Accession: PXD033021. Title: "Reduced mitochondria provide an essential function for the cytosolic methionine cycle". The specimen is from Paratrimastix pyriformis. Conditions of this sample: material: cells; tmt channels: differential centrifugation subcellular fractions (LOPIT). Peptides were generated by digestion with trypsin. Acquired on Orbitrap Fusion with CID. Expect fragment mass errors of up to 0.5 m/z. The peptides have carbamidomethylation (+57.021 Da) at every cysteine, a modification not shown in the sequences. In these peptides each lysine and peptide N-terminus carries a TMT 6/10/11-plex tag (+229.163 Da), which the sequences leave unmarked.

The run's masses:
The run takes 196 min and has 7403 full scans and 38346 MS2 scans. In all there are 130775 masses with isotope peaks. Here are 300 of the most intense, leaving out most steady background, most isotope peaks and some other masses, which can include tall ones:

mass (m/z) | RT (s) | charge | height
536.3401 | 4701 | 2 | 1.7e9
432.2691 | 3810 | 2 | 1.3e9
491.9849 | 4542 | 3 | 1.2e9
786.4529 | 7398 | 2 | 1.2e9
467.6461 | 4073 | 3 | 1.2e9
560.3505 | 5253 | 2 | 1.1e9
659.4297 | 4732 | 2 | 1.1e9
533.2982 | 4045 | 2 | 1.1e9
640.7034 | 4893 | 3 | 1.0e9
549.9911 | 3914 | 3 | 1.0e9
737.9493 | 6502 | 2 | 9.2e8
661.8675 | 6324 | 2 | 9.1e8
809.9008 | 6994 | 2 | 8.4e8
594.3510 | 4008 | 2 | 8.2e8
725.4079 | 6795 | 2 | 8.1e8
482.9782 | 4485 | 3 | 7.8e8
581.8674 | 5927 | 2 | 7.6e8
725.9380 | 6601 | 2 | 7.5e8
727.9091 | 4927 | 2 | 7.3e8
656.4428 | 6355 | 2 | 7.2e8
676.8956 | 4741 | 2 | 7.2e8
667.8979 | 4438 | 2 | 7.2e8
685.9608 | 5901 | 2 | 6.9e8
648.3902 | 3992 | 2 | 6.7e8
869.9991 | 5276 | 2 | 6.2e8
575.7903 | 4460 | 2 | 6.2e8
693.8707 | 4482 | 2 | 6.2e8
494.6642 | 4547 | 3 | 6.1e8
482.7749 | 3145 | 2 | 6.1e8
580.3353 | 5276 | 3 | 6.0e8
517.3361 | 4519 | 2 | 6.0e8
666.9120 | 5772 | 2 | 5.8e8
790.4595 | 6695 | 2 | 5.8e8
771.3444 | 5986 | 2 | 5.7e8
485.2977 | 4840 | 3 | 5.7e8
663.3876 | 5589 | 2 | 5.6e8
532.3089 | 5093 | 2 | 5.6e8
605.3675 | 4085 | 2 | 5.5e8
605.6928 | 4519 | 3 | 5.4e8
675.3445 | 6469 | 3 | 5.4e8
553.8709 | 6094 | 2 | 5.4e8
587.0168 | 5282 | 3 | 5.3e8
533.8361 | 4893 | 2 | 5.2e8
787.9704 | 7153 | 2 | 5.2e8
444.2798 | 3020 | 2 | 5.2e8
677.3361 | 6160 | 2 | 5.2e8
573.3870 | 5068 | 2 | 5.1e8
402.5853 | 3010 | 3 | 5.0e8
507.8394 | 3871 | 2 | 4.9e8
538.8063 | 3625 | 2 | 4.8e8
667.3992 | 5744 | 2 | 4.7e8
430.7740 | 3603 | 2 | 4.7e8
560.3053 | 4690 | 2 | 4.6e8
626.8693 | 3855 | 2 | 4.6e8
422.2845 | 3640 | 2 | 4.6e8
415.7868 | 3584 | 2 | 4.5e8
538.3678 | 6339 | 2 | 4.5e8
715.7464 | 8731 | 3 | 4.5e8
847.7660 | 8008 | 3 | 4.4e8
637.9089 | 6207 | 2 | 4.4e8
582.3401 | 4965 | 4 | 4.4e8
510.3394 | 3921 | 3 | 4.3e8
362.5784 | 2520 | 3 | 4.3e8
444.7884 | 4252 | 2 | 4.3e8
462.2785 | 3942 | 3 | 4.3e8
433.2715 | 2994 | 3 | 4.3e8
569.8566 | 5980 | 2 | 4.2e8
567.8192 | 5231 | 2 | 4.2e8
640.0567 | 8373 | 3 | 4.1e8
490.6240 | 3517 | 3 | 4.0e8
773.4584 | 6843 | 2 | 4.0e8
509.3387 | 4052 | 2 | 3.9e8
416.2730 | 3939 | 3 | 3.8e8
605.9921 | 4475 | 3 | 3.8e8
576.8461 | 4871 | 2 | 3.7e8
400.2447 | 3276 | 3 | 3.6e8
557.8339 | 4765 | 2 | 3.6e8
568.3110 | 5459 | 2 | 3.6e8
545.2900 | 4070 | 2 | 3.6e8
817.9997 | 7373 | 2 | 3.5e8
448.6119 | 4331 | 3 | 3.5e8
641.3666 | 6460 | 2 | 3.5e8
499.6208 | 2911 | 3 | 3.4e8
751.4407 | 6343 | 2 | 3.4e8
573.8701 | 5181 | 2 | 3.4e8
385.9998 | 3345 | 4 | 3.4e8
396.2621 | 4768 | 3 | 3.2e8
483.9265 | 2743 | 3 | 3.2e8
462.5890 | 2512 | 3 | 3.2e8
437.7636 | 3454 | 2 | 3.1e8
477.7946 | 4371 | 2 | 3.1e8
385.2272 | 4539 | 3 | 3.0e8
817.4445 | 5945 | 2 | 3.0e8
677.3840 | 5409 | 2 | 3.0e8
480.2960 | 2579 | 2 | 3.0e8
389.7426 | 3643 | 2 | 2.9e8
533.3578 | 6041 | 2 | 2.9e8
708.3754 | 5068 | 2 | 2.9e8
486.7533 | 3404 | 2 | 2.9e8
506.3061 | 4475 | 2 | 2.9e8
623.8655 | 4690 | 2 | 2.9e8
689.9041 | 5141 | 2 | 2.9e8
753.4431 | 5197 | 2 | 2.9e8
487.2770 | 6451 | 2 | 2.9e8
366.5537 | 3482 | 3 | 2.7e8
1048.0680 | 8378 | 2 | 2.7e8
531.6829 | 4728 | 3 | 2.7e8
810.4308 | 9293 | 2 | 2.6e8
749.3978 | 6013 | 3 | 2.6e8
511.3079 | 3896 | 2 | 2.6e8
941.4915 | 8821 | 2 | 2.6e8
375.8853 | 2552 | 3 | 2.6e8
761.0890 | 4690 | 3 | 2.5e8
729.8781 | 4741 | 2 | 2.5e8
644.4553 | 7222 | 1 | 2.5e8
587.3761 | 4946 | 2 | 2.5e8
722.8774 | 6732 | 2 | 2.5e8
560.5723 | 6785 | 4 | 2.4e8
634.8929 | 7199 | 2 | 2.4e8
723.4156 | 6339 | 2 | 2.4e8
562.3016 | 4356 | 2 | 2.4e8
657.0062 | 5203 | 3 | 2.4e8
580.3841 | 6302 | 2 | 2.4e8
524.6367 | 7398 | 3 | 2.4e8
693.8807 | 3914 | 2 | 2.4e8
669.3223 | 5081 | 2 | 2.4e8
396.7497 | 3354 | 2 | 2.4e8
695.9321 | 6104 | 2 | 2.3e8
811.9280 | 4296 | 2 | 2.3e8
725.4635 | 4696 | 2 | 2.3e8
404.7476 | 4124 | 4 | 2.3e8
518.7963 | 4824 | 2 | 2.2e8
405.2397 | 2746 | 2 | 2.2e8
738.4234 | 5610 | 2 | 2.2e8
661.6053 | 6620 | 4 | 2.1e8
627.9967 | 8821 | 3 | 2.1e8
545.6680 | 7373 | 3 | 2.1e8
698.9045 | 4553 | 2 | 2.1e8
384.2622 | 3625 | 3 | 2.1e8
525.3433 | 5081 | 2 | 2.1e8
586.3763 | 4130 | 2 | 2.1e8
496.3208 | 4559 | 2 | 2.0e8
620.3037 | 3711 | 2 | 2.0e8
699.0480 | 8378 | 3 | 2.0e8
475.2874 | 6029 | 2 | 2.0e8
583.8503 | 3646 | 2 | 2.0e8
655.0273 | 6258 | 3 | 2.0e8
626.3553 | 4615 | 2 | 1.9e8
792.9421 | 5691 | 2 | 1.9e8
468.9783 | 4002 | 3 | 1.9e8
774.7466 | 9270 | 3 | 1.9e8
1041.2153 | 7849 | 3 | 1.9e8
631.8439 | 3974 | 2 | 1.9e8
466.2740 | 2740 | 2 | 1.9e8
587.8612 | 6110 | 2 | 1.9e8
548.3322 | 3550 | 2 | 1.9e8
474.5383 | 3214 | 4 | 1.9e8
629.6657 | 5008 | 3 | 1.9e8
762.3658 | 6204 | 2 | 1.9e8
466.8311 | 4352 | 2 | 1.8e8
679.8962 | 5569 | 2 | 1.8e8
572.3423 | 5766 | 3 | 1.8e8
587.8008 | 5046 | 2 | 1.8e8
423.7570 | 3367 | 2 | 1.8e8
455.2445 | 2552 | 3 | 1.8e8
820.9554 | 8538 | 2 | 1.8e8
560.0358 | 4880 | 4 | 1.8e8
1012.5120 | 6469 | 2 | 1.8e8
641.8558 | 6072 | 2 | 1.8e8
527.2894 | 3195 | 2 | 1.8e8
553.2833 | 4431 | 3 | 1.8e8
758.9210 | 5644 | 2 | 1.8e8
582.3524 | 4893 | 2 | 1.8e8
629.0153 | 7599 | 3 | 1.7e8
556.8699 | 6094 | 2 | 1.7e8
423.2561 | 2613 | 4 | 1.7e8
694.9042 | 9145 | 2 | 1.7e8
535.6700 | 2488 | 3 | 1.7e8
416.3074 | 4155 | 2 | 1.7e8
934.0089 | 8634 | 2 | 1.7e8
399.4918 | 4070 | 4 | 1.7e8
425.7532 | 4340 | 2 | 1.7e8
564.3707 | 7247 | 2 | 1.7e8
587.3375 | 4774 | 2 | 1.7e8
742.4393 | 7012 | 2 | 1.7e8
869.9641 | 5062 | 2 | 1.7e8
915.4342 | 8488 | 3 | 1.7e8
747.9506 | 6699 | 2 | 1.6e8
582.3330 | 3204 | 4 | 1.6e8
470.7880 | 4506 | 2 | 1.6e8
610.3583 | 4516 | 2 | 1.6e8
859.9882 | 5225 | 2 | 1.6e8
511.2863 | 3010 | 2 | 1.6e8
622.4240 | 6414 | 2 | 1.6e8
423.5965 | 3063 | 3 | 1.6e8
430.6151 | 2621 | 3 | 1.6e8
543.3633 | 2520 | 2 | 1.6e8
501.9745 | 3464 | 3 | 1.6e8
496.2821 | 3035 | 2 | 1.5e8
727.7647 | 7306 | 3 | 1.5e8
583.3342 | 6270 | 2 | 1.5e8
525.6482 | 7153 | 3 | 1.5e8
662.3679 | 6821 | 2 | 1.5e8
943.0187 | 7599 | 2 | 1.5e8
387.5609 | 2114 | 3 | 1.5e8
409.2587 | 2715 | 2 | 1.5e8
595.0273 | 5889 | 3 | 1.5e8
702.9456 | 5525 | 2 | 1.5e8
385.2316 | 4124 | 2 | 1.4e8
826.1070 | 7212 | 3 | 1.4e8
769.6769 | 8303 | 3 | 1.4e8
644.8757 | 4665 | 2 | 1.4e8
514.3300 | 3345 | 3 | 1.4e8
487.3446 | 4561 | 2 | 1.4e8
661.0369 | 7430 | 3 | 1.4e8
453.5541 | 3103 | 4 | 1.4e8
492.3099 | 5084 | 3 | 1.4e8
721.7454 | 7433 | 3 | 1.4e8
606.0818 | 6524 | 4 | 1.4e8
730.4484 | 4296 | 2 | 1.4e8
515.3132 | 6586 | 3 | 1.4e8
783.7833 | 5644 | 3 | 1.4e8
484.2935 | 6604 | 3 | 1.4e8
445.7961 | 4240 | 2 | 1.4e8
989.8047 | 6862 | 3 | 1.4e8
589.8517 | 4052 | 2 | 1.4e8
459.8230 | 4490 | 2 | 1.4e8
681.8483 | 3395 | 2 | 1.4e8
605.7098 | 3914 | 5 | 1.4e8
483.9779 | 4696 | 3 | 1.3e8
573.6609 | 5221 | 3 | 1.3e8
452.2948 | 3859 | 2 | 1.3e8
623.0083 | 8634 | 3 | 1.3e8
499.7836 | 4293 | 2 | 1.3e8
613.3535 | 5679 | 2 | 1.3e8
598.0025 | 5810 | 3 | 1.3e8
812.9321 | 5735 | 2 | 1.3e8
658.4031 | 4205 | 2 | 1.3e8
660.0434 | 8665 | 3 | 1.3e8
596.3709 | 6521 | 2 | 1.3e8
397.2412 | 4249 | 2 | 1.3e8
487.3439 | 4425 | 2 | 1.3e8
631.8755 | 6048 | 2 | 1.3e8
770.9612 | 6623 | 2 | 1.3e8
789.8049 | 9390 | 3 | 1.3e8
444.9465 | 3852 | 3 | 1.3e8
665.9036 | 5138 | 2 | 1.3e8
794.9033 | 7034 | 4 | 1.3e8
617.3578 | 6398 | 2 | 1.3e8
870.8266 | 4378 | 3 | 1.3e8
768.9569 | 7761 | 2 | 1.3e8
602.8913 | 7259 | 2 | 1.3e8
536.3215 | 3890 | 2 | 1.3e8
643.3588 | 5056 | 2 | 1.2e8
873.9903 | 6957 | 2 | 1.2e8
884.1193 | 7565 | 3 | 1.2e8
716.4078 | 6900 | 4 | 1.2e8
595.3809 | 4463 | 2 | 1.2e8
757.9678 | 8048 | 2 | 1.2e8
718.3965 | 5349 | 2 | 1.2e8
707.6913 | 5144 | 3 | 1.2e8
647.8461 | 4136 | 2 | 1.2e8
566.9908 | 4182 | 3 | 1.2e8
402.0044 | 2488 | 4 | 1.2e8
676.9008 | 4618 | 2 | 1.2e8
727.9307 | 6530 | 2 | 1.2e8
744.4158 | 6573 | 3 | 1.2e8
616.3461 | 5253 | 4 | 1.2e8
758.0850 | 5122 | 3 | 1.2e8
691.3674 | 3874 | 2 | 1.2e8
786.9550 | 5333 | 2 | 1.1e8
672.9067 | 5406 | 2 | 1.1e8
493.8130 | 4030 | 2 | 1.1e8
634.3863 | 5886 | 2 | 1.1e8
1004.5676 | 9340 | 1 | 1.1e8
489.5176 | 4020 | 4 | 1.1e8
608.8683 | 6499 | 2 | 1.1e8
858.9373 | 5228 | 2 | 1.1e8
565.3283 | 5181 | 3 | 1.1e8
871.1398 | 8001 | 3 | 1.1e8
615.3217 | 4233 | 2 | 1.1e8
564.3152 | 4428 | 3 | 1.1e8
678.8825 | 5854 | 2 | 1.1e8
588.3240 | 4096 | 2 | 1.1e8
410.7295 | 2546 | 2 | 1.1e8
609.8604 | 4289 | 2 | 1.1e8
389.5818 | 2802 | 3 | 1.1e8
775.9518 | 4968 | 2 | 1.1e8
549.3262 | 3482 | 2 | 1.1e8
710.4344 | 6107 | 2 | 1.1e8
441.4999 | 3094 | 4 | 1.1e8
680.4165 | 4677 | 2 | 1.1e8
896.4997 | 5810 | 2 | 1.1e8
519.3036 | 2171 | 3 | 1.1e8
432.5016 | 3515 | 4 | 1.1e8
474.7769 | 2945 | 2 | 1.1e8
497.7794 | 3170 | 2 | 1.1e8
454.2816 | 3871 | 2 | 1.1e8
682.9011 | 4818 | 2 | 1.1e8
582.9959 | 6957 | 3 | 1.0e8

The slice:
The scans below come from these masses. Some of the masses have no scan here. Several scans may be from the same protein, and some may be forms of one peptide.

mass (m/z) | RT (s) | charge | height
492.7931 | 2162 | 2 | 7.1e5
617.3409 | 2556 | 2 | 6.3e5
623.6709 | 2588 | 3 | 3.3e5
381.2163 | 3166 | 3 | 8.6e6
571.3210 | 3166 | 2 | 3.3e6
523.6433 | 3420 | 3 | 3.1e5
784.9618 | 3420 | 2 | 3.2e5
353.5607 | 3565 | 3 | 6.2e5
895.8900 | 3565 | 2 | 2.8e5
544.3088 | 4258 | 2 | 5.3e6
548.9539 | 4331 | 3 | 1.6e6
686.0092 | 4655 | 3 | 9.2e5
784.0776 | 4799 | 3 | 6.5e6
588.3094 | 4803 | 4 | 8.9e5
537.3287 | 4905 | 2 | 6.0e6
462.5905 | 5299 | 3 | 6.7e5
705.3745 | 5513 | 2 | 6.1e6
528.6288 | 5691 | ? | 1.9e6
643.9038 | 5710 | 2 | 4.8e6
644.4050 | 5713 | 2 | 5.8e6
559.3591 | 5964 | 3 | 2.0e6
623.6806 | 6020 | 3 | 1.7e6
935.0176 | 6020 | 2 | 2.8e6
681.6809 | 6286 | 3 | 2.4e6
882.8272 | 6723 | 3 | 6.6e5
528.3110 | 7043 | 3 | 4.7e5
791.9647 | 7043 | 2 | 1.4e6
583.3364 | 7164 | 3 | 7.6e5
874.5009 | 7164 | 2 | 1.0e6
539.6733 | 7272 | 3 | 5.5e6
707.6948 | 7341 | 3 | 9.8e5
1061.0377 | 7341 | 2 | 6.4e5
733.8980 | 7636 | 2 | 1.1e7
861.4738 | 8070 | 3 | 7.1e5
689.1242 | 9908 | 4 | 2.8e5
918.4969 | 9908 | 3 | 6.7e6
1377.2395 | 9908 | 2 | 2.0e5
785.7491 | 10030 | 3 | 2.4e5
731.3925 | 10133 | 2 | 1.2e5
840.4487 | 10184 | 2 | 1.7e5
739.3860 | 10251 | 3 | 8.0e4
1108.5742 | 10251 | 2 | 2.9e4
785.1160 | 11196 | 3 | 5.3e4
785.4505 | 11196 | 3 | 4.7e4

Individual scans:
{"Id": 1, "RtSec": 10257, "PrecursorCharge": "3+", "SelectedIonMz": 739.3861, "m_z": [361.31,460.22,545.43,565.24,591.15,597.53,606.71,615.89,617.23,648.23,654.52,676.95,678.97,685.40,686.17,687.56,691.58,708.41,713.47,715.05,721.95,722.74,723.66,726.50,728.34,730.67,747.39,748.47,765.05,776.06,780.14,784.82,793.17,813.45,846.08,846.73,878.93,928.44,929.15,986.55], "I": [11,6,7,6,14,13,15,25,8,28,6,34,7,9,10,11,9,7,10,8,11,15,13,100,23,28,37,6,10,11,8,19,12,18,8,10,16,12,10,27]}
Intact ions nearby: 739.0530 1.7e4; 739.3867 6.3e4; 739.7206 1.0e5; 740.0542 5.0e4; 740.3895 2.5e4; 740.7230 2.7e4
Marked peaks:
ion	m/z
y2 +WR	361.31
y3 +V	460.22
y4 +M	591.15
y5 +G	648.23
y6 +V	747.39
y11++	615.89
b4	708.41
b6 +YD	986.55
b10++	686.17
b12++ +VV	784.82
b13++ +G	813.45
b14++ +M	878.93
b15++ +V	928.44
b10-H2O++	676.95
b11-H2O++	726.50
b12-H2O++	776.06
b8++ or y11-H2O++	606.71
y6 M+1	748.47
Call: ALFFYDPEGTVVGMVWR [99%]
Protein: Nucleolar RNA-associated family protein (PAPYR_12486, A0ABQ8U1U5)

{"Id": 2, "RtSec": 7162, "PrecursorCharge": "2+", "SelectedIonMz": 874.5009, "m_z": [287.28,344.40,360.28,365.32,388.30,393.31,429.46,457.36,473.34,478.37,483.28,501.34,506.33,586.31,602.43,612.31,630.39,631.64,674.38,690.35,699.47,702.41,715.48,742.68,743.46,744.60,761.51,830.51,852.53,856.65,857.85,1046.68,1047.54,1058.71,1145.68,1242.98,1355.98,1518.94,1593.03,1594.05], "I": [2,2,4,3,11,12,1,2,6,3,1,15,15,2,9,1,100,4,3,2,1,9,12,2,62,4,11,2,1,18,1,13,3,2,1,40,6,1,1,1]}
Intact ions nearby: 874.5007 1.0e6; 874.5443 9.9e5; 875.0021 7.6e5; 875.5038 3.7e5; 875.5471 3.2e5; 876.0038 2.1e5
Marked peaks:
ion	m/z
y7	761.51
y10 +PTS	1046.68
y12 +PV	1242.98
y13 +L	1355.98
b1 +Y	393.31
b2 +L	506.33
b4 +PV	702.41
b8	1058.71
y7-H2O	743.46
y8-H2O	830.51
a1	365.32
a2	478.37
a4	674.38
y10 M+1	1047.54
Call: YLPVPTSAPAALYR [90%]
Protein: Nucleolar RNA-associated family protein (PAPYR_12486, A0ABQ8U1U5)

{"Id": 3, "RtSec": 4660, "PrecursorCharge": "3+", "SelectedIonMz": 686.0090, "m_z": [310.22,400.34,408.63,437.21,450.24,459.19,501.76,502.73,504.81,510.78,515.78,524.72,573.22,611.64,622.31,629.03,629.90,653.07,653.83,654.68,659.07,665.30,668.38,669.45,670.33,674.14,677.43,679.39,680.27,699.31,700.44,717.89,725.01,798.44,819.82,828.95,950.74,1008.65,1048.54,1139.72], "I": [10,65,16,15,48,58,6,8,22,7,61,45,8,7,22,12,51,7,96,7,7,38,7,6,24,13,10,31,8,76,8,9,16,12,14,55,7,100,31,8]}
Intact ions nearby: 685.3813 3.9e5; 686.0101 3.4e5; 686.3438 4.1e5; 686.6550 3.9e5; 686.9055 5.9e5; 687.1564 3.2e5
Marked peaks:
ion	m/z
y3 +PQR	400.34
y6 +PSD	699.31
y7 +V	798.44
y9 +PL	1008.65
y9++	504.81
y10 +M	1139.72
y13++ +GHT	717.89
b3 +YND	622.31
b5++ +GH	408.63
b6++ +T	459.19
b7 +M	1048.54
b7++	524.72
b8++ +P	573.22
b9++ +L	629.90
b13++	828.95
b10-H2O++	670.33
b4 or b10++	679.39
y6 M+1	700.44
Call: YNDGHTMPLVPSDPQR [99%]
Protein: Major royal jelly protein (PAPYR_7265, A0ABQ8UJ78)

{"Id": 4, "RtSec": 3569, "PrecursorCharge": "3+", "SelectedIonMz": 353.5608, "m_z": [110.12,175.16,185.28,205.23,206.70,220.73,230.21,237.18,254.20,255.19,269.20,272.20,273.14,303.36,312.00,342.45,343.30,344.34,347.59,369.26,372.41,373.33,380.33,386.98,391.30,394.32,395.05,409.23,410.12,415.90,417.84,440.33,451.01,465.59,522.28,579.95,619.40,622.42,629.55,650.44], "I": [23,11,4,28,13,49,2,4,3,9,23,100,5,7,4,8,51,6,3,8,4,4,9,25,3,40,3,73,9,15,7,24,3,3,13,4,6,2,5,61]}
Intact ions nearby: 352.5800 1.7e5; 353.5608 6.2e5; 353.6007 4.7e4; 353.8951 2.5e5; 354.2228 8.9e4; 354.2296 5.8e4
Marked peaks:
ion	m/z
y1 +R	175.16
y2 +P	272.20
y3 +H	409.23
y3++	205.23
y4 +L	522.28
y5 +P	619.40
b1 +L	343.30
b2 +P	440.33
b2++	220.73
b3++ +P	269.20
b4 +L	650.44
b5++ +H	394.32
y2-H2O	254.20
y2-NH3	255.19
y3-H2O	391.30
immonium H	110.12
y3 M+1	410.12
Call: LPPLHPR [99%]
Protein: CCR4-NOT transcription complex subunit 3 (PAPYR_9958, A0ABQ8UAW5)

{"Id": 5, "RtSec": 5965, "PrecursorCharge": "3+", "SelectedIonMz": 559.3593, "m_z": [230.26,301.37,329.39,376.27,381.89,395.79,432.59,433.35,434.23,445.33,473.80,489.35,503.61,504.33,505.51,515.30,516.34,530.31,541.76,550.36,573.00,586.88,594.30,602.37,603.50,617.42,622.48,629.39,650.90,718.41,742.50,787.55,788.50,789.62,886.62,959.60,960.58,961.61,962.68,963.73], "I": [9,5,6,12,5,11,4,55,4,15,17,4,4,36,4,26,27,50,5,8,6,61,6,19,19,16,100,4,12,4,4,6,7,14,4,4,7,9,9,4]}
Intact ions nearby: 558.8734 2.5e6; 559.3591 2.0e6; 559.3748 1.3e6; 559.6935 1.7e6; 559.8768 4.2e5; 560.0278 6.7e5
Marked peaks:
ion	m/z
y1 +K	376.27
y2 +G	433.35
y3 +A	504.33
y4 +L	617.42
y6 +GL	787.55
y7 +V	886.62
y9++ +PV	541.76
b3 +NLH	594.30
b5++ +PV	395.79
b6++ +V	445.33
b7++ +G	473.80
b8++ +L	530.31
b9++ +L	586.88
b10++ +A	622.48
b11++ +G	650.90
y2 M+1	434.23
y3 M+1	505.51
Call: NLHPVVGLLAGK [99%]
Protein: Nucleolar RNA-associated family protein (PAPYR_12486, A0ABQ8U1U5)

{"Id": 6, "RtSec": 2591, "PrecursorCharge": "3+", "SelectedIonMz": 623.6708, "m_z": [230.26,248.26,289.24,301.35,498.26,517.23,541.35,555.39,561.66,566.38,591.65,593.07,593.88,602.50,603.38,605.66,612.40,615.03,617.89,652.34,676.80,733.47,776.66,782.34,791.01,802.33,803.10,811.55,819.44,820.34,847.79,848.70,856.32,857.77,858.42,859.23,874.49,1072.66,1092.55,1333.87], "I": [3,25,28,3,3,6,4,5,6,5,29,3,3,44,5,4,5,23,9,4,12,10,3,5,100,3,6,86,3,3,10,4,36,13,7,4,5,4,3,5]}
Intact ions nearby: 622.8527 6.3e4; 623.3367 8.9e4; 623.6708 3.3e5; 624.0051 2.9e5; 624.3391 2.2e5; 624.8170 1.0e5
Marked peaks: none
Call: no confident match

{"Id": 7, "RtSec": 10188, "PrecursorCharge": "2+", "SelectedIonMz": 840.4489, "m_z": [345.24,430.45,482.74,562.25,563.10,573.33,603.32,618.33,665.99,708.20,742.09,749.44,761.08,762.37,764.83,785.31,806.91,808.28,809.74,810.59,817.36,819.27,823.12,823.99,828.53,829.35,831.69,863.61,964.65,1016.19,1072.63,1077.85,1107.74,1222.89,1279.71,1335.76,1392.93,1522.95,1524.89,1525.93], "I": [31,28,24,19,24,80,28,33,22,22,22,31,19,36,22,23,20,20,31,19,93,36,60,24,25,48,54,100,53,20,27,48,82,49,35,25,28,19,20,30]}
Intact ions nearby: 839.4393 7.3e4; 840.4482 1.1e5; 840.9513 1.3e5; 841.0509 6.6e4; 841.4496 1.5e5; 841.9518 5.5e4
Marked peaks:
ion	m/z
y5	603.32
y7 +FL	863.61
y9 +ED	1107.74
y10 +D	1222.89
y11 +I	1335.76
b1 +D	345.24
b3 +ID	573.33
b5 +ED	817.36
b6 +F	964.65
b7 +L	1077.85
b9 +MA	1279.71
b10 +I	1392.93
a2	430.45
precursor-H2O++	831.69
Call: DIDEDFLMAILR [99%]
Protein: DExH-box ATP-dependent RNA helicase DExH7 (PAPYR_5606, A0ABQ8UIL7)

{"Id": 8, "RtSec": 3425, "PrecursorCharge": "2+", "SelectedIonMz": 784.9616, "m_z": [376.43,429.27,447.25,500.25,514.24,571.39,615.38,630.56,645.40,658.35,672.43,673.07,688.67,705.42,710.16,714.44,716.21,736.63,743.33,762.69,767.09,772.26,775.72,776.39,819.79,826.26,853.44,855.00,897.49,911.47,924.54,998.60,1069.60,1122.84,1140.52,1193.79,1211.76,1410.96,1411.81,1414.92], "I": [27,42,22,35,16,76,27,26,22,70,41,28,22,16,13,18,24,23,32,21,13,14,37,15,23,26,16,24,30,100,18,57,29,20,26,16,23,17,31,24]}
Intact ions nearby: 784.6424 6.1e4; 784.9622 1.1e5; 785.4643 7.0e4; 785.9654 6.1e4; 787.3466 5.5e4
Marked peaks:
ion	m/z
y1 +K	376.43
y2 +A	447.25
y4 +PA	615.38
y5 +G	672.43
y6 +A	743.33
y8 +PA	911.47
y9 +S	998.60
y10 +A	1069.60
y11 +A	1140.52
y12 +A	1211.76
b3 +GAA	429.27
b4 +A	500.25
b5 +A	571.39
b6 +S	658.35
b9 +PAA	897.49
precursor-H2O++	775.72
Call: GAAAASPAAGPAAK [99%]
Protein: Cadherin-like beta-sandwich-like domain-containing protein (PAPYR_7943, A0ABQ8UBR7)

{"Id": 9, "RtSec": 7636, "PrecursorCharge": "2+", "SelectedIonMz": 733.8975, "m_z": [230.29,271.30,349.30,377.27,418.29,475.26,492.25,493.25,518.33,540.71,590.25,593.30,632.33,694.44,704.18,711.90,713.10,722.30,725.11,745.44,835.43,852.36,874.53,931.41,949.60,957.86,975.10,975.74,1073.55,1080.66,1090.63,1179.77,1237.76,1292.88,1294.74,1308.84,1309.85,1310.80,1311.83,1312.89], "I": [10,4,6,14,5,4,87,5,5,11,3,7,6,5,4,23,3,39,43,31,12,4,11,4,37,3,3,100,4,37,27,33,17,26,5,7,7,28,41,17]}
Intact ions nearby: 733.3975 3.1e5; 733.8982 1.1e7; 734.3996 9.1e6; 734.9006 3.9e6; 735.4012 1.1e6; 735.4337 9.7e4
Marked peaks:
ion	m/z
y4	518.33
y5 +N	632.33
y6 +L	745.44
y7 +E	874.53
y8 +T	975.74
y9 +D	1090.63
b1 +F	377.27
b2 +D	492.25
b3 +T	593.30
b4 +E	722.30
b5 +L	835.43
b6 +N	949.60
b7 +M	1080.66
b8 +V	1179.77
b9 +L	1292.88
y2-NH3	271.30
y9-NH3	1073.55
b6-H2O	931.41
a1	349.30
a4	694.44
precursor-H2O++	725.11
b2 M+1	493.25
Call: FDTELNMVLR [99%]
Protein: RNA-binding protein with multiple splicing 2 (PAPYR_6938, A0ABQ8UIN8)

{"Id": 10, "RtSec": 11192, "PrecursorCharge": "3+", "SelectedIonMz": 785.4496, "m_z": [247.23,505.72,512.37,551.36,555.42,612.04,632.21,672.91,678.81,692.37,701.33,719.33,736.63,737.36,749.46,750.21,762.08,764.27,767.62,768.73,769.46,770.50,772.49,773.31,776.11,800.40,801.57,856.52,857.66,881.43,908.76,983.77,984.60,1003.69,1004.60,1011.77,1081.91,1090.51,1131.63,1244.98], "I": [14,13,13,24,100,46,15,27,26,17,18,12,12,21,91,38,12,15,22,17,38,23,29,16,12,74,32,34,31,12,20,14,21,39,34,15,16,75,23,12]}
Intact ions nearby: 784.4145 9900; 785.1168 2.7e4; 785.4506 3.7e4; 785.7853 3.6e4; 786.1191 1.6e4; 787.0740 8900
Marked peaks:
ion	m/z
y6	769.46
y7 +S	856.52
y8 +F	1003.69
y9 +Q	1131.63
b4	701.33
b5 +V	800.40
b8++ +PLV	555.42
b9++ +L	612.04
b11++ +QF	749.46
b17++	1090.51
y6 M+1	770.50
b5 M+1	801.57
Call: DCPVVPLVLQFSPWVLVR isolated at M+1 [99%]
Protein: Vam6/Vps39-like protein vacuolar protein sorting-associated protein 39 (PAPYR_5100, A0ABQ8ULC7)

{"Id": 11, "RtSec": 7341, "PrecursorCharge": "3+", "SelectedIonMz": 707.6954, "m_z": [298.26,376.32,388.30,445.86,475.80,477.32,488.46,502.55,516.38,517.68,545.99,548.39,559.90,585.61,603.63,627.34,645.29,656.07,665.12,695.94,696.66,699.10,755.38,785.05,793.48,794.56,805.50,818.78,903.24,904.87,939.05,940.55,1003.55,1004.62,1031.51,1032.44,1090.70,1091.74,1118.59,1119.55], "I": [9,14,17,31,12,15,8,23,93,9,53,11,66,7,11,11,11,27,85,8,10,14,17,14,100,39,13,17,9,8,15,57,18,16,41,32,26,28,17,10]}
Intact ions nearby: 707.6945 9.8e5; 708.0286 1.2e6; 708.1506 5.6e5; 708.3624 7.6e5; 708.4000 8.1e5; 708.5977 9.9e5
Marked peaks:
ion	m/z
y4	388.30
y7 +GAE	645.29
y8 +C	805.50
y10 +PE	1031.51
y10++	516.38
y11 +S	1118.59
y11++	559.90
y13++ +PL	665.12
b5	793.48
b6++ +P	445.86
b7 +L	1003.55
b8 +S	1090.70
b8++	545.99
b15++	903.24
y7-H2O	627.34
y13-H2O++	656.07
b9-H2O++	585.61
b5 M+1	794.56
y10 M+1	1032.44
y11 M+1	1119.55
Call: LFMTAPLSPECGAEAAAR [90%]
Protein: Nucleolar RNA-associated family protein (PAPYR_12486, A0ABQ8U1U5)

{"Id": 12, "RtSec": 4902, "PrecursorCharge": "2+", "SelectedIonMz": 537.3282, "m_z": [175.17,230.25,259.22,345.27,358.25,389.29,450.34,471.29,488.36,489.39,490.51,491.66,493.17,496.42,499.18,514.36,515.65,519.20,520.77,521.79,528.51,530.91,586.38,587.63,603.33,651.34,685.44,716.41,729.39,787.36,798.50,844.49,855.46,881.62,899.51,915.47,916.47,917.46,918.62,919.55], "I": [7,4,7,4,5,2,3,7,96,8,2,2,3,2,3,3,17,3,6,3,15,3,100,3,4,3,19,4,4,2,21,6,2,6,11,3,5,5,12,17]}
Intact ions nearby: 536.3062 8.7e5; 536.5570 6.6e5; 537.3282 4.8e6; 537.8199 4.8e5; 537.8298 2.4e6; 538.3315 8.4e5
Marked peaks:
ion	m/z
y1 +R	175.17
y3 +IT	389.29
y4 +V	488.36
y5 +D	603.33
y6 +L	716.41
b2 +GA	358.25
b4 +LD	586.38
b5 +V	685.44
b6 +I	798.50
b7 +T	899.51
b7-H2O	881.62
precursor-H2O++	528.51
y4 M+1	489.39
Call: GALDVITR [99%]
Protein: Nucleolar RNA-associated family protein (PAPYR_12486, A0ABQ8U1U5)

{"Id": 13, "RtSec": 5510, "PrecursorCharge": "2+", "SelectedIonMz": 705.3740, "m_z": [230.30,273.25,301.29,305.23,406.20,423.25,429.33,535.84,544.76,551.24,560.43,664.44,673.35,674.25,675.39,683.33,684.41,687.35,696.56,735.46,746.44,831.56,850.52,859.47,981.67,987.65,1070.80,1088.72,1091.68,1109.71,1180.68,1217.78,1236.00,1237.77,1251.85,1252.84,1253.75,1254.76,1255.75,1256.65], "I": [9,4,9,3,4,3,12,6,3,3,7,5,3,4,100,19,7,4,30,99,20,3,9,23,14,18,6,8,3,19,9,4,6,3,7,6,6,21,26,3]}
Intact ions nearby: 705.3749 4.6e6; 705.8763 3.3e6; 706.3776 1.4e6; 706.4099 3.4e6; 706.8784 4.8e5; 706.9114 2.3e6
Marked peaks:
ion	m/z
y3 +TFR	423.25
y4 +Q	551.24
y5 +L	664.44
y6 +A	735.46
y7 +D	850.52
y8 +M	981.67
y9 +Q	1109.71
b1 +A	301.29
b2 +Q	429.33
b3 +M	560.43
b4 +D	675.39
b5 +A	746.44
b6 +L	859.47
b7 +Q	987.65
b8 +T	1088.72
y2-NH3	305.23
y3-NH3	406.20
y9-H2O	1091.68
b9-H2O	1217.78
a1	273.25
a6	831.56
precursor-H2O++	696.56
Call: AQMDALQTFR [99%]
Protein: Nucleolar RNA-associated family protein (PAPYR_12486, A0ABQ8U1U5)

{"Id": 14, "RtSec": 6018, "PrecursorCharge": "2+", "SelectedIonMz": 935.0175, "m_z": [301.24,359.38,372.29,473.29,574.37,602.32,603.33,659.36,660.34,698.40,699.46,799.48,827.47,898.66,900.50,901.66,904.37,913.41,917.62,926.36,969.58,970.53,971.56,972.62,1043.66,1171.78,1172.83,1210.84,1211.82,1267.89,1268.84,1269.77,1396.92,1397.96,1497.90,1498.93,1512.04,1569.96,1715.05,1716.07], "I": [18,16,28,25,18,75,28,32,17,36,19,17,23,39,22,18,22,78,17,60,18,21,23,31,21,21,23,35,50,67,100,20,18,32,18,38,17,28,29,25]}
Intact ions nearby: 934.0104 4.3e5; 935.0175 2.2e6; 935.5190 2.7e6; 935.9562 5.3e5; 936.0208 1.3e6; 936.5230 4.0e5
Marked peaks:
ion	m/z
y3 +ALR	359.38
y6 +PLE	698.40
y7 +T	799.48
y8 +T	900.50
y9 +A	971.56
y12 +PAA	1210.84
y13 +G	1267.89
y14 +E	1396.92
y15 +T	1497.90
b1 +A	301.24
b2 +A	372.29
b3 +T	473.29
b4 +E	602.32
b5 +G	659.36
b7 +PA	827.47
b8 +A	898.66
b9 +A	969.58
b11 +TT	1171.78
b12 +P	1268.84
a4	574.37
precursor-H2O++	926.36
b4 M+1	603.33
b5 M+1	660.34
y6 M+1	699.46
b12 M+1	1269.77
Call: AATEGPAAATTPLEALR [99%]
Protein: Nucleolar RNA-associated family protein (PAPYR_12486, A0ABQ8U1U5)

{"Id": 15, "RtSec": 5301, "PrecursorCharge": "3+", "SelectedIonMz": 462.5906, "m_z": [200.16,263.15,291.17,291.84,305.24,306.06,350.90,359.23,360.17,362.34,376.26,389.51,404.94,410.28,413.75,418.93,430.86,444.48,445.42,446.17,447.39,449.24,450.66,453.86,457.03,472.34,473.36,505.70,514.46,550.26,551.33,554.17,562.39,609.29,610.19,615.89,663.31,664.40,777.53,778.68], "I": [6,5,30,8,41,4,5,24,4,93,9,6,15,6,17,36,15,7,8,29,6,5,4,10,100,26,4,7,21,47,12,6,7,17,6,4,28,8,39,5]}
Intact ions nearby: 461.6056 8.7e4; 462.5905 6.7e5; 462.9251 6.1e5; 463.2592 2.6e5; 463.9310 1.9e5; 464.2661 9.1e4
Marked peaks:
ion	m/z
y2 +PF	263.15
y4 +MR	550.26
y5 +L	663.31
y6 +N	777.53
y8++ +IH	514.46
b1 +E	359.23
b2 +I	472.34
b3 +H	609.29
b3++	305.24
b4++ +N	362.34
b5++ +L	418.93
b7++ +MR	562.39
b1 M+1	360.17
b2 M+1	473.36
y4 M+1	551.33
b3 M+1	610.19
y5 M+1	664.40
y6 M+1	778.68
Call: EIHNLMRPF [99%]
Protein: RNA-binding protein with multiple splicing 2 (PAPYR_6938, A0ABQ8UIN8)

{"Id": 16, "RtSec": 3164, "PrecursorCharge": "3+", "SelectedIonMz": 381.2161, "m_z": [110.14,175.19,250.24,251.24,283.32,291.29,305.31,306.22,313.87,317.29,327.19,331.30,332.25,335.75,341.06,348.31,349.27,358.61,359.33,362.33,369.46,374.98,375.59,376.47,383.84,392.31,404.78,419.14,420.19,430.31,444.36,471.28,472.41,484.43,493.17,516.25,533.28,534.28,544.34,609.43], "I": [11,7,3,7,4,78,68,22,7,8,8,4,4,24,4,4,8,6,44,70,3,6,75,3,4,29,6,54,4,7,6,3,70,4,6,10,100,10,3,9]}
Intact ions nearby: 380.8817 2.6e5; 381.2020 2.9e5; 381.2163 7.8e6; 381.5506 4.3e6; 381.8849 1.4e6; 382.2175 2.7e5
Relative to scan 15, the neutral mass is about 244.12 Da lighter. The peaks in common include scan 15's b1, b2, b3, b3++ and b4++. Moved by the same mass, divided by the ion's charge: that scan's y6 to 533.28 (y4 here), y8++ to 392.31 (y6++ here).
Marked peaks:
ion	m/z
y1 +R	175.19
y4 +NLM	533.28
y5++ +H	335.75
y6++ +I	392.31
b1 +E	359.33
b2 +I	472.41
b3 +H	609.43
b3++	305.31
b4++ +N	362.33
b6++ +LM	484.43
y4-NH3	516.25
a1	331.30
a2	444.36
y3 or b5++	419.14
precursor-H2O+++	375.59
immonium H	110.14
y4 M+1	534.28
Call: EIHNLMR [99%]
Protein: RNA-binding protein with multiple splicing 2 (PAPYR_6938, A0ABQ8UIN8)

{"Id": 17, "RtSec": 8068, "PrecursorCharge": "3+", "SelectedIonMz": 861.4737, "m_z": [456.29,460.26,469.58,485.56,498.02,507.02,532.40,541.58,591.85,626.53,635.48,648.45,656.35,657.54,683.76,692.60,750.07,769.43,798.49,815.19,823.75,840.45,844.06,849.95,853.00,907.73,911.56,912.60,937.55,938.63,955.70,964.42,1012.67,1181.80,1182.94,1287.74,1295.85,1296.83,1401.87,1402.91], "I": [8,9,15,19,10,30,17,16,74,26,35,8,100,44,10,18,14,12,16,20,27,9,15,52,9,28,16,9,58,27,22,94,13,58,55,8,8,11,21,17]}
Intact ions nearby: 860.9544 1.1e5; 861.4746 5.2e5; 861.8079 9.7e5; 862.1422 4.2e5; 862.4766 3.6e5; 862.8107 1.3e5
Marked peaks:
ion	m/z
y4	460.26
y6 +PV	656.35
y7 +L	769.43
y8 +A	840.45
y9 +P	937.55
y9++	469.58
y11 +PF	1181.80
y12 +N	1295.85
y12++	648.45
b3 +AIA	485.56
b6 +PSE	798.49
b7 +I	911.56
b8++ +T	507.02
b11 +STS	1287.74
b12 +N	1401.87
b13++ +P	750.07
b14++ +F	823.75
b16++ +PA	907.73
b17++ +L	964.42
b11-H2O++	635.48
b8 or b18++	1012.67
y6 M+1	657.54
b7 M+1	912.60
y9 M+1	938.63
b12 M+1	1402.91
Call: AIAPSEITSTSNPFPALPVTSPR [99%]
Protein: Nucleolar RNA-associated family protein (PAPYR_12486, A0ABQ8U1U5)

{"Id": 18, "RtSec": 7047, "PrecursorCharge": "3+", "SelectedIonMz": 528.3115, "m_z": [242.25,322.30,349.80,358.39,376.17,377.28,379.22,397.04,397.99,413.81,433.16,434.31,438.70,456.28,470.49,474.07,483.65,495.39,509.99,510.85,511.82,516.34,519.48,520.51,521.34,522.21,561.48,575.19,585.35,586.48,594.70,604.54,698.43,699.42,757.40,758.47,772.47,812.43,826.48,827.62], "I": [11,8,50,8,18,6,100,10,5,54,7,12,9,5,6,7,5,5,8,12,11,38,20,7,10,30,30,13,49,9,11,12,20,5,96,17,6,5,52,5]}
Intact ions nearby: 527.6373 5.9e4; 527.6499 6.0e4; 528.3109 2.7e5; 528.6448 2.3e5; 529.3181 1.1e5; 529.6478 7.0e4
Marked peaks:
ion	m/z
y7	757.40
y7++	379.22
b2 +IL	456.28
b3 +E	585.35
b4 +L	698.43
b4++	349.80
b5 +Q	826.48
b5++	413.81
y8-H2O++	434.31
b3 M+1	586.48
b4 M+1	699.42
y7 M+1	758.47
b5 M+1	827.62
Call: ILELQPVSPAMR [99%]
Protein: Nucleolar RNA-associated family protein (PAPYR_12486, A0ABQ8U1U5)

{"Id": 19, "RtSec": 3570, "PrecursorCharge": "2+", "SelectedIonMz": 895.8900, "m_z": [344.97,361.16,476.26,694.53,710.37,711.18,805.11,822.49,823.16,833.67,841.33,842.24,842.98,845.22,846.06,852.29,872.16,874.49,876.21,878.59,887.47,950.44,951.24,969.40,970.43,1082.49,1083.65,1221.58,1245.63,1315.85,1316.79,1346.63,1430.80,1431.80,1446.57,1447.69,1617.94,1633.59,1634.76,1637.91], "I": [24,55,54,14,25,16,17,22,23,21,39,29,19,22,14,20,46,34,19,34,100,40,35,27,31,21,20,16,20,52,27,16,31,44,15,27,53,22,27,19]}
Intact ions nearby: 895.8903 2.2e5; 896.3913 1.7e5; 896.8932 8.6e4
Marked peaks:
ion	m/z
y3 +ADR	361.16
y4 +D	476.26
y8	822.49
y10 +GA	950.44
y14	1446.57
b1 +D	344.97
b4 +TTY	710.37
b5 +M	841.33
b7 +GA	969.40
b12	1430.80
Call: DTTYMGAGSSDDADR [90%]
Protein: Peptidase M8 (PAPYR_7161, A0ABQ8UJ98)

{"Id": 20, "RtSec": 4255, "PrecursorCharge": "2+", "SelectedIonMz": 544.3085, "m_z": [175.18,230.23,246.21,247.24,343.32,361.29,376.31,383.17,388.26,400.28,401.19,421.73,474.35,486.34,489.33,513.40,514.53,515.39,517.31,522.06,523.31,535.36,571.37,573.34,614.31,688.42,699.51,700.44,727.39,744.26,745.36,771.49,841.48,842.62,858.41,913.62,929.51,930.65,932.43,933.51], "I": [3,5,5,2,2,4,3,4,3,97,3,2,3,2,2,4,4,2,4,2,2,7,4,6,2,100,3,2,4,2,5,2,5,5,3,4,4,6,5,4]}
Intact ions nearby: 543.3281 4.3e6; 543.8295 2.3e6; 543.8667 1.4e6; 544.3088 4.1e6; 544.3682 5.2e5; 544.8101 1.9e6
Marked peaks:
ion	m/z
y1 +R	175.18
y2 +A	246.21
y3 +P	343.32
y4 +G	400.28
b1 +M	361.29
b2 +L	474.35
b3 +V	573.34
b4 +D	688.42
b5 +G	745.36
b6 +P	842.62
b7 +A	913.62
y4-NH3	383.17
precursor-H2O++	535.36
y4 M+1	401.19
Call: MLVDGPAR [99%]
Protein: Nucleolar RNA-associated family protein (PAPYR_12486, A0ABQ8U1U5)

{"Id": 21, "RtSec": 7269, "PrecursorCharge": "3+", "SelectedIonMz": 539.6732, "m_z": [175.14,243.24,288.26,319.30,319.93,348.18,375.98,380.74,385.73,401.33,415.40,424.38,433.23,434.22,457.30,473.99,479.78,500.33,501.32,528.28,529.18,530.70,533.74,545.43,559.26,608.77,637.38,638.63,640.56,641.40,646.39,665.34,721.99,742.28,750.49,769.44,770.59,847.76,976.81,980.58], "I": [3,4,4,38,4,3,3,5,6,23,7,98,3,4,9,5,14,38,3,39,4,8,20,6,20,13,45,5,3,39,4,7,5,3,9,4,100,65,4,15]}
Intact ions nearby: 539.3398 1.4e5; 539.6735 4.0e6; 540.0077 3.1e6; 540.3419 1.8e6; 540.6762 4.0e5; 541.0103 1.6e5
Marked peaks:
ion	m/z
y1 +R	175.14
y2 +L	288.26
y3 +L	401.33
y4 +V	500.33
y5 +H	637.38
y5++	319.30
y6 +L	750.49
y6++	375.98
y7++ +P	424.38
y9++ +LE	545.43
b2 +NL	457.30
b3 +A	528.28
b4 +L	641.40
b5 +E	770.59
b6++ +P	434.22
b7 +L	980.58
b8++ +H	559.26
b9++ +V	608.77
b10++ +L	665.34
b11++ +L	721.99
y8-H2O++	479.78
precursor-H2O+++	533.74
y4 M+1	501.32
b3 M+1	529.18
Call: NLALEPLHVLLR [99%]
Protein: Nucleolar RNA-associated family protein (PAPYR_12486, A0ABQ8U1U5)

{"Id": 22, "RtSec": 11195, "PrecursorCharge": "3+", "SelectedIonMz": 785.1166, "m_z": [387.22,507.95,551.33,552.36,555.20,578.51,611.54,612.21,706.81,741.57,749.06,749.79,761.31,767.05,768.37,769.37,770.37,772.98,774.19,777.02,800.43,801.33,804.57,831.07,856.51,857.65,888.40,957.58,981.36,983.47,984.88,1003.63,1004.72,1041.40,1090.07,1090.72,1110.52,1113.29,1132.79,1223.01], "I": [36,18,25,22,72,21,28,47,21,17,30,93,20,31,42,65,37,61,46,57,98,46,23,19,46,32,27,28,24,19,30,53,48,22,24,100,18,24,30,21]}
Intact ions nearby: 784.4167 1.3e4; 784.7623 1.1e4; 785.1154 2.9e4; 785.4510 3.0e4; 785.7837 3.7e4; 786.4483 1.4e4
Marked peaks:
ion	m/z
y3 +LVR	387.22
y6 +PWV	769.37
y7 +S	856.51
y8 +F	1003.63
b5	800.43
b9++	612.21
b11++ +QF	749.79
b17++	1090.07
y6 M+1	770.37
b5 M+1	801.33
y7 M+1	857.65
Call: DCPVVPLVLQFSPWVLVR [90%]
Protein: Vam6/Vps39-like protein vacuolar protein sorting-associated protein 39 (PAPYR_5100, A0ABQ8ULC7)

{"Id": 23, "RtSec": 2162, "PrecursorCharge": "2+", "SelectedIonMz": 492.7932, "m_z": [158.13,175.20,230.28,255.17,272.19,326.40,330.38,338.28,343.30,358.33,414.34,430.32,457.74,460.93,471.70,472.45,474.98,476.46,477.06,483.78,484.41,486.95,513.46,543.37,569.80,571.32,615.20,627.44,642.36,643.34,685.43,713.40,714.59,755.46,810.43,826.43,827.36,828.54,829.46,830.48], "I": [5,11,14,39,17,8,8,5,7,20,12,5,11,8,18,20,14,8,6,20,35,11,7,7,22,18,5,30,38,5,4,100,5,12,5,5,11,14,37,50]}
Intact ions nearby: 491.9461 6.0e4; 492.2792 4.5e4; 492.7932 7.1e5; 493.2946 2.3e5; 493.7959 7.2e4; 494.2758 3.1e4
Marked peaks:
ion	m/z
y1 +R	175.20
y2 +P	272.19
y3 +A	343.30
y4 +A	414.34
y5 +V	513.46
y6 +N	627.44
b1 +Q	358.33
b2 +N	472.45
b3 +V	571.32
b4 +A	642.36
b5 +A	713.40
b6 +P	810.43
y1-NH3	158.13
y2-NH3	255.17
y3-NH3	326.40
a1	330.38
a3	543.37
a5	685.43
precursor-H2O++	483.78
b4 M+1	643.34
b5 M+1	714.59
Call: QNVAAPR [99%]
Protein: Nucleolar RNA-associated family protein (PAPYR_12486, A0ABQ8U1U5)

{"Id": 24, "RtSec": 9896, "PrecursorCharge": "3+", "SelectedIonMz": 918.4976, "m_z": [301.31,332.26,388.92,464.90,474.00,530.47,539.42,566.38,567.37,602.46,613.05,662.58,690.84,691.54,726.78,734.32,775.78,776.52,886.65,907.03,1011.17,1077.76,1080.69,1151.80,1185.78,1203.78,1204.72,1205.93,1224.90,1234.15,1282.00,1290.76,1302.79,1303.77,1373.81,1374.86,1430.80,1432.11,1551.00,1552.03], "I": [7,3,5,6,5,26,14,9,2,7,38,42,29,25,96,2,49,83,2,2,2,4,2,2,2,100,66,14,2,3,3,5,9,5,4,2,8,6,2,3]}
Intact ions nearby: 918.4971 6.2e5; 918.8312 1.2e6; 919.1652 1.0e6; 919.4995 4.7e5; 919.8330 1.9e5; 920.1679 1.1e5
Marked peaks:
ion	m/z
y6	734.32
y10	1203.78
y10++	602.46
y11 +V	1302.79
y12 +A	1373.81
y13 +G	1430.80
b1 +A	301.31
b4 +PPA	566.38
b5++ +P	332.26
b6++ +I	388.92
b9 +STL	1077.76
b9++	539.42
b10 +F	1224.90
b10++	613.05
b11++ +V	662.58
b12++ +G	690.84
b13++ +A	726.78
b14 +V	1551.00
b14++	775.78
y10-H2O	1185.78
y16-H2O++	886.65
b9-H2O++	530.47
b4 M+1	567.37
y10 M+1	1204.72
y11 M+1	1303.77
y12 M+1	1374.86
Call: APPAPISTLFVGAVPADWTEDTIR [90%]
Protein: RNA-binding protein with multiple splicing 2 (PAPYR_6938, A0ABQ8UIN8)

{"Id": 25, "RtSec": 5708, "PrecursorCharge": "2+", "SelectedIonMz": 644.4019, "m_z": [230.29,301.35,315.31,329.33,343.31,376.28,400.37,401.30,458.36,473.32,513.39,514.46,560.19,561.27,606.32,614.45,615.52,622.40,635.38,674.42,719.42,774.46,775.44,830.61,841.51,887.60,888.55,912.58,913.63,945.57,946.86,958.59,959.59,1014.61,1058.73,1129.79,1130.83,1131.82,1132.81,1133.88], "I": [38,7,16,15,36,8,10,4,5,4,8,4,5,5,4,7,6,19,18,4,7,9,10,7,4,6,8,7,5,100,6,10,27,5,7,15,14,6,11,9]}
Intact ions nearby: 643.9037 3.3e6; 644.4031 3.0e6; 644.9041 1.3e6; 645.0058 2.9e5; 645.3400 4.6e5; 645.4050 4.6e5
Marked peaks:
ion	m/z
y6	560.19
y8 +TL	774.46
y9 +L	887.60
y10 +A	958.59
b1 +V	329.33
b2 +A	400.37
b3 +L	513.39
b4 +T	614.45
b7 +LGG	841.51
b8 +A	912.58
a1	301.35
b8 M+1	913.63
Call: VALTLGGATVR isolated at M+1 [90%]
Protein: Peptidase M8 (PAPYR_7161, A0ABQ8UJ98)

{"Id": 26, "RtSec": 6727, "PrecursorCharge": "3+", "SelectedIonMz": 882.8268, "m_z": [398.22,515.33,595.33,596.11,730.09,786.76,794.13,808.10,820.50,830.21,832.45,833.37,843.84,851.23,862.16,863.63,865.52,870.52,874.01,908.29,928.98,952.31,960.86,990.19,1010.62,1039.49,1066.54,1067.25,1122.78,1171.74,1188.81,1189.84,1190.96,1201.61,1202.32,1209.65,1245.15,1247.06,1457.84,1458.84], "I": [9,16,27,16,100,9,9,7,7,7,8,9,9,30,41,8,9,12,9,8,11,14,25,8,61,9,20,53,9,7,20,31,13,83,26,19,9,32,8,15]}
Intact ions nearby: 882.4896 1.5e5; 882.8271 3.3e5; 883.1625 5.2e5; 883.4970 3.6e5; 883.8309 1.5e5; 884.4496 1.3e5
Marked peaks: none
Call: none found

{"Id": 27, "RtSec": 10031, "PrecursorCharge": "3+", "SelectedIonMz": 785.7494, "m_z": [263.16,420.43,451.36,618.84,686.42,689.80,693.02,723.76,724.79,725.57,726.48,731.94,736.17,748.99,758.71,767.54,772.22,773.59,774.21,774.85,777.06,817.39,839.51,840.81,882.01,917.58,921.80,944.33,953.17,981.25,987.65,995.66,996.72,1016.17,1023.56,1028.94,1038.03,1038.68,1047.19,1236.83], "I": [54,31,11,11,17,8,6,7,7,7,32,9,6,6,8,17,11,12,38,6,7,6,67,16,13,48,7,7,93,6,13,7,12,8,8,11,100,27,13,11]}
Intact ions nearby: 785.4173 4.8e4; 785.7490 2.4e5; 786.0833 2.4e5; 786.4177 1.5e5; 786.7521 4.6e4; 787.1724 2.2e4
Marked peaks:
ion	m/z
y2 +PF	263.16
y4 +ST	451.36
b6	726.48
b7 +L	839.51
b7++	420.43
b9 +PS	1023.56
b15++	817.39
b16++ +E	882.01
b17++ +A	917.58
b18++ +A	953.17
b19++ +S	996.72
b20++ +T	1047.19
b19-H2O++	987.65
b20-H2O++	1038.03
a9	995.66
Call: AGEAPALPSPSLELAEAASTPF [60%]
Protein: Nucleolar RNA-associated family protein (PAPYR_12486, A0ABQ8U1U5), if the peptide is right

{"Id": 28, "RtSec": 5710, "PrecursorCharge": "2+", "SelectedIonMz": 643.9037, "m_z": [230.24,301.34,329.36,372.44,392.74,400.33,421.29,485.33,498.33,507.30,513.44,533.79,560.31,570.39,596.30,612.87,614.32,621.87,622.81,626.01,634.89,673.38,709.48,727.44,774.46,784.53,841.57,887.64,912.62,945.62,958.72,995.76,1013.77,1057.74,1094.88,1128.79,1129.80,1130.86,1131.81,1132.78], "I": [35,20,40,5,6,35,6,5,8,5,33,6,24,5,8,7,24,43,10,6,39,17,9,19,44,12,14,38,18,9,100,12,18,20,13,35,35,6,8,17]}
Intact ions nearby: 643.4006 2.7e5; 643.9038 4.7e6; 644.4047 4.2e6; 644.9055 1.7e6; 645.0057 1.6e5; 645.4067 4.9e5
Marked peaks:
ion	m/z
y6	560.31
y7 +L	673.38
y8 +T	774.46
y9 +L	887.64
y10 +A	958.72
b1 +V	329.36
b2 +A	400.33
b3 +L	513.44
b4 +T	614.32
b5 +L	727.44
b6 +G	784.53
b7 +G	841.57
b8 +A	912.62
b9 +T	1013.77
b4-H2O	596.30
b5-H2O	709.48
b9-H2O	995.76
b10-H2O	1094.88
a1	301.34
a2	372.44
precursor-H2O++	634.89
Call: VALTLGGATVR [99%]
Protein: Peptidase M8 (PAPYR_7161, A0ABQ8UJ98)

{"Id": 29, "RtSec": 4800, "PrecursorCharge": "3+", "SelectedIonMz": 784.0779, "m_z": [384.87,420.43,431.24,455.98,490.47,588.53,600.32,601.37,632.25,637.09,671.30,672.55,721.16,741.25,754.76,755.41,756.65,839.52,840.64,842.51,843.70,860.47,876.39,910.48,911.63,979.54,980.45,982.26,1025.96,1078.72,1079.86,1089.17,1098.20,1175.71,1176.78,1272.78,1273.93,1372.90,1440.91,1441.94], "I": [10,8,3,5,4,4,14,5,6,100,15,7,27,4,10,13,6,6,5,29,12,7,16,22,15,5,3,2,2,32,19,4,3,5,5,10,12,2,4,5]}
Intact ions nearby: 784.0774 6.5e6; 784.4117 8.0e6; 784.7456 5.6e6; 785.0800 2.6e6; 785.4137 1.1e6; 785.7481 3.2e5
Marked peaks:
ion	m/z
y5	632.25
y7 +PL	842.51
y8++ +H	490.47
y12++	672.55
y13 +P	1440.91
y13++	721.16
y17++	876.39
y19++ +PD	982.26
y20++ +S	1025.96
b4	600.32
b5 +A	671.30
b6++ +P	384.87
b7 +A	839.52
b8 +A	910.48
b14++	755.41
y11++ or b12++	637.09
y9 or b10	1078.72
y11 or b12	1272.78
b4 M+1	601.37
y7 M+1	843.70
b8 M+1	911.63
Call: ASPDAPAAPAPPVHPLPCAER [99%]
Protein: Nucleolar RNA-associated family protein (PAPYR_12486, A0ABQ8U1U5)

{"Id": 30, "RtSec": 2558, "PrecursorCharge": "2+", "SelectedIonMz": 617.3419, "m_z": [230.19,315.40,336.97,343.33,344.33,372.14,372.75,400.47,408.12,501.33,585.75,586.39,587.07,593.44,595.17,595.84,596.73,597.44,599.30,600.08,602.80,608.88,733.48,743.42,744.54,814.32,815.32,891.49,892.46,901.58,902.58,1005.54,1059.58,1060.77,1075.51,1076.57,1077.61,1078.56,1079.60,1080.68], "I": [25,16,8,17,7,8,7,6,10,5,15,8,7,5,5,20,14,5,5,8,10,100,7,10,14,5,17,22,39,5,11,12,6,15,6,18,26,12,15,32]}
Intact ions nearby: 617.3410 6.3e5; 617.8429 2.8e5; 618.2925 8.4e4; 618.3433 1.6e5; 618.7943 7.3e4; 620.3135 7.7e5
Marked peaks:
ion	m/z
y8	733.48
y10 +GT	891.49
b1 +L	343.33
b2 +G	400.47
b3 +T	501.33
b6 +NGA	743.42
b7 +A	814.32
b8 +S	901.58
b10 +SA	1059.58
b4-H2O	597.44
a1	315.40
a2	372.14
Call: LGTNGAASSAR [99%]
Protein: Major royal jelly protein (PAPYR_7265, A0ABQ8UJ78)

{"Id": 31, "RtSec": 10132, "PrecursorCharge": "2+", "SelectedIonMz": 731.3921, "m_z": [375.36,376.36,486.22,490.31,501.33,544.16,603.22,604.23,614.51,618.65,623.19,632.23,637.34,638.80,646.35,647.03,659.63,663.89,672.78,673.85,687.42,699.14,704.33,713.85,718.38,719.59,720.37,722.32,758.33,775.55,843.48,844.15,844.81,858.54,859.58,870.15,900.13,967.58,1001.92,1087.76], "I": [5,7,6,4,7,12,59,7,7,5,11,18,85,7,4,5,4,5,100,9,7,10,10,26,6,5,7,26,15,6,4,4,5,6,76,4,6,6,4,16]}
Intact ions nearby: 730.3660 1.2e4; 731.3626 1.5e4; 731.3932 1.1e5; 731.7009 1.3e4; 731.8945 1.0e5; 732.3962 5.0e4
Marked peaks:
ion	m/z
y3 +WAV	375.36
y5 +PM	603.22
y6 +T	704.33
y7 +A	775.55
b3 +TGI	501.33
b4 +W	687.42
b5 +A	758.33
b6 +T	859.58
b8 +PM	1087.76
precursor-H2O++	722.32
y5 M+1	604.23
Call: TGIWATPMWAV [99%]
Protein: Nucleolar RNA-associated family protein (PAPYR_12486, A0ABQ8U1U5)

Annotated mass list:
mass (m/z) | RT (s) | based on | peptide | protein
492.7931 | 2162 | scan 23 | QNVAAPR | Nucleolar RNA-associated family protein (A0ABQ8U1U5)
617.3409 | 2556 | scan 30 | LGTNGAASSAR | Major royal jelly protein (A0ABQ8UJ78)
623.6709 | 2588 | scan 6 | unassigned | -
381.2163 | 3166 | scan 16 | EIHNLMR | RNA-binding protein with multiple splicing 2 (A0ABQ8UIN8)
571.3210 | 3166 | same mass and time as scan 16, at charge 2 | EIHNLMR | RNA-binding protein with multiple splicing 2 (A0ABQ8UIN8)
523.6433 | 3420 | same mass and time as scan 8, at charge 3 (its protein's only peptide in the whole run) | GAAAASPAAGPAAK | Cadherin-like beta-sandwich-like domain-containing protein (A0ABQ8UBR7) (rests on one peptide)
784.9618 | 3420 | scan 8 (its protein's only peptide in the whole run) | GAAAASPAAGPAAK | Cadherin-like beta-sandwich-like domain-containing protein (A0ABQ8UBR7) (rests on one peptide)
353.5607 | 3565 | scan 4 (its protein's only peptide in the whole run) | LPPLHPR | CCR4-NOT transcription complex subunit 3 (A0ABQ8UAW5) (rests on one peptide)
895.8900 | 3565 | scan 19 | DTTYMGAGSSDDADR | Peptidase M8 (A0ABQ8UJ98)
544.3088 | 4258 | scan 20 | MLVDGPAR | Nucleolar RNA-associated family protein (A0ABQ8U1U5)
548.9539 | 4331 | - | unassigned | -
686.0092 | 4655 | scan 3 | YNDGHTMPLVPSDPQR | Major royal jelly protein (A0ABQ8UJ78)
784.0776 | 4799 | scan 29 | ASPDAPAAPAPPVHPLPCAER | Nucleolar RNA-associated family protein (A0ABQ8U1U5)
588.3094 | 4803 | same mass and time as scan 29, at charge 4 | ASPDAPAAPAPPVHPLPCAER | Nucleolar RNA-associated family protein (A0ABQ8U1U5)
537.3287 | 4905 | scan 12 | GALDVITR | Nucleolar RNA-associated family protein (A0ABQ8U1U5)
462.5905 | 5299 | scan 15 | EIHNLMRPF | RNA-binding protein with multiple splicing 2 (A0ABQ8UIN8)
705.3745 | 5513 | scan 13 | AQMDALQTFR | Nucleolar RNA-associated family protein (A0ABQ8U1U5)
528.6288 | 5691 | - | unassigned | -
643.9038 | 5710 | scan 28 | VALTLGGATVR | Peptidase M8 (A0ABQ8UJ98)
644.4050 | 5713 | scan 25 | VALTLGGATVR isolated at M+1 | Peptidase M8 (A0ABQ8UJ98)
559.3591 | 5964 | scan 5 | NLHPVVGLLAGK | Nucleolar RNA-associated family protein (A0ABQ8U1U5)
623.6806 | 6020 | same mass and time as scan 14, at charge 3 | AATEGPAAATTPLEALR | Nucleolar RNA-associated family protein (A0ABQ8U1U5)
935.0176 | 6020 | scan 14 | AATEGPAAATTPLEALR | Nucleolar RNA-associated family protein (A0ABQ8U1U5)
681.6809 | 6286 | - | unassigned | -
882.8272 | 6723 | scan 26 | unassigned | -
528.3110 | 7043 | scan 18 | ILELQPVSPAMR | Nucleolar RNA-associated family protein (A0ABQ8U1U5)
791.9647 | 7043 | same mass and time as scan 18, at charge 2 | ILELQPVSPAMR | Nucleolar RNA-associated family protein (A0ABQ8U1U5)
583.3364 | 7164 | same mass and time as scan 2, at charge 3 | YLPVPTSAPAALYR | Nucleolar RNA-associated family protein (A0ABQ8U1U5)
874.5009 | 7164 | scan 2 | YLPVPTSAPAALYR | Nucleolar RNA-associated family protein (A0ABQ8U1U5)
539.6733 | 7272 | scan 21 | NLALEPLHVLLR | Nucleolar RNA-associated family protein (A0ABQ8U1U5)
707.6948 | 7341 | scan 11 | LFMTAPLSPECGAEAAAR | Nucleolar RNA-associated family protein (A0ABQ8U1U5)
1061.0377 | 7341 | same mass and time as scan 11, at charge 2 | LFMTAPLSPECGAEAAAR | Nucleolar RNA-associated family protein (A0ABQ8U1U5)
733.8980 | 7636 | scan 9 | FDTELNMVLR | RNA-binding protein with multiple splicing 2 (A0ABQ8UIN8)
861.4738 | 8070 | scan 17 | AIAPSEITSTSNPFPALPVTSPR | Nucleolar RNA-associated family protein (A0ABQ8U1U5)
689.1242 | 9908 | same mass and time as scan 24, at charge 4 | APPAPISTLFVGAVPADWTEDTIR | RNA-binding protein with multiple splicing 2 (A0ABQ8UIN8)
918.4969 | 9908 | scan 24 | APPAPISTLFVGAVPADWTEDTIR | RNA-binding protein with multiple splicing 2 (A0ABQ8UIN8)
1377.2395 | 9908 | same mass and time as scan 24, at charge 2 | APPAPISTLFVGAVPADWTEDTIR | RNA-binding protein with multiple splicing 2 (A0ABQ8UIN8)
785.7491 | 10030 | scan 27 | AGEAPALPSPSLELAEAASTPF (uncertain) | Nucleolar RNA-associated family protein (A0ABQ8U1U5), if the peptide is right
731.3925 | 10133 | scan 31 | TGIWATPMWAV | Nucleolar RNA-associated family protein (A0ABQ8U1U5)
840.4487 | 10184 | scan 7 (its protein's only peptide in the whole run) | DIDEDFLMAILR | DExH-box ATP-dependent RNA helicase DExH7 (A0ABQ8UIL7) (rests on one peptide)
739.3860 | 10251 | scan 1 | ALFFYDPEGTVVGMVWR | Nucleolar RNA-associated family protein (A0ABQ8U1U5)
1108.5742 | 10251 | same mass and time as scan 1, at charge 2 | ALFFYDPEGTVVGMVWR | Nucleolar RNA-associated family protein (A0ABQ8U1U5)
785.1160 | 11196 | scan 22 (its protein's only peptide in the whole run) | DCPVVPLVLQFSPWVLVR | Vam6/Vps39-like protein vacuolar protein sorting-associated protein 39 (A0ABQ8ULC7) (rests on one peptide)
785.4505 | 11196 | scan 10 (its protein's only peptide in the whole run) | DCPVVPLVLQFSPWVLVR isolated at M+1 | Vam6/Vps39-like protein vacuolar protein sorting-associated protein 39 (A0ABQ8ULC7) (rests on one peptide)

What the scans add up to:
- Scans 1, 2, 5, 11, 12, 13, 14, 17, 18, 20, 21, 23, 29 and 31: 14 peptides of Nucleolar RNA-associated family protein (PAPYR_12486, A0ABQ8U1U5). These scans cover residues 36-58, 336-345, 433-440, 560-584, 600-620, 669-676, 852-862, 900-911, 938-949, 1131-1144, 1373-1384, 1440-1456 and 1465-1481 of its 1499 residues. Scan 27 may belong here too.
- Scans 3 and 30: 2 peptides of Major royal jelly protein (PAPYR_7265, A0ABQ8UJ78). These scans cover residues 215-225 and 335-350 of its 469 residues.
- Scans 9, 15, 16 and 24: 4 peptides of RNA-binding protein with multiple splicing 2 (PAPYR_6938, A0ABQ8UIN8). These scans cover residues 45-53, 92-101 and 179-202 of its 277 residues.
- Scans 19, 25 and 28: 2 peptides of Peptidase M8 (PAPYR_7161, A0ABQ8UJ98). These scans cover residues 68-82 and 874-884 of its 1233 residues.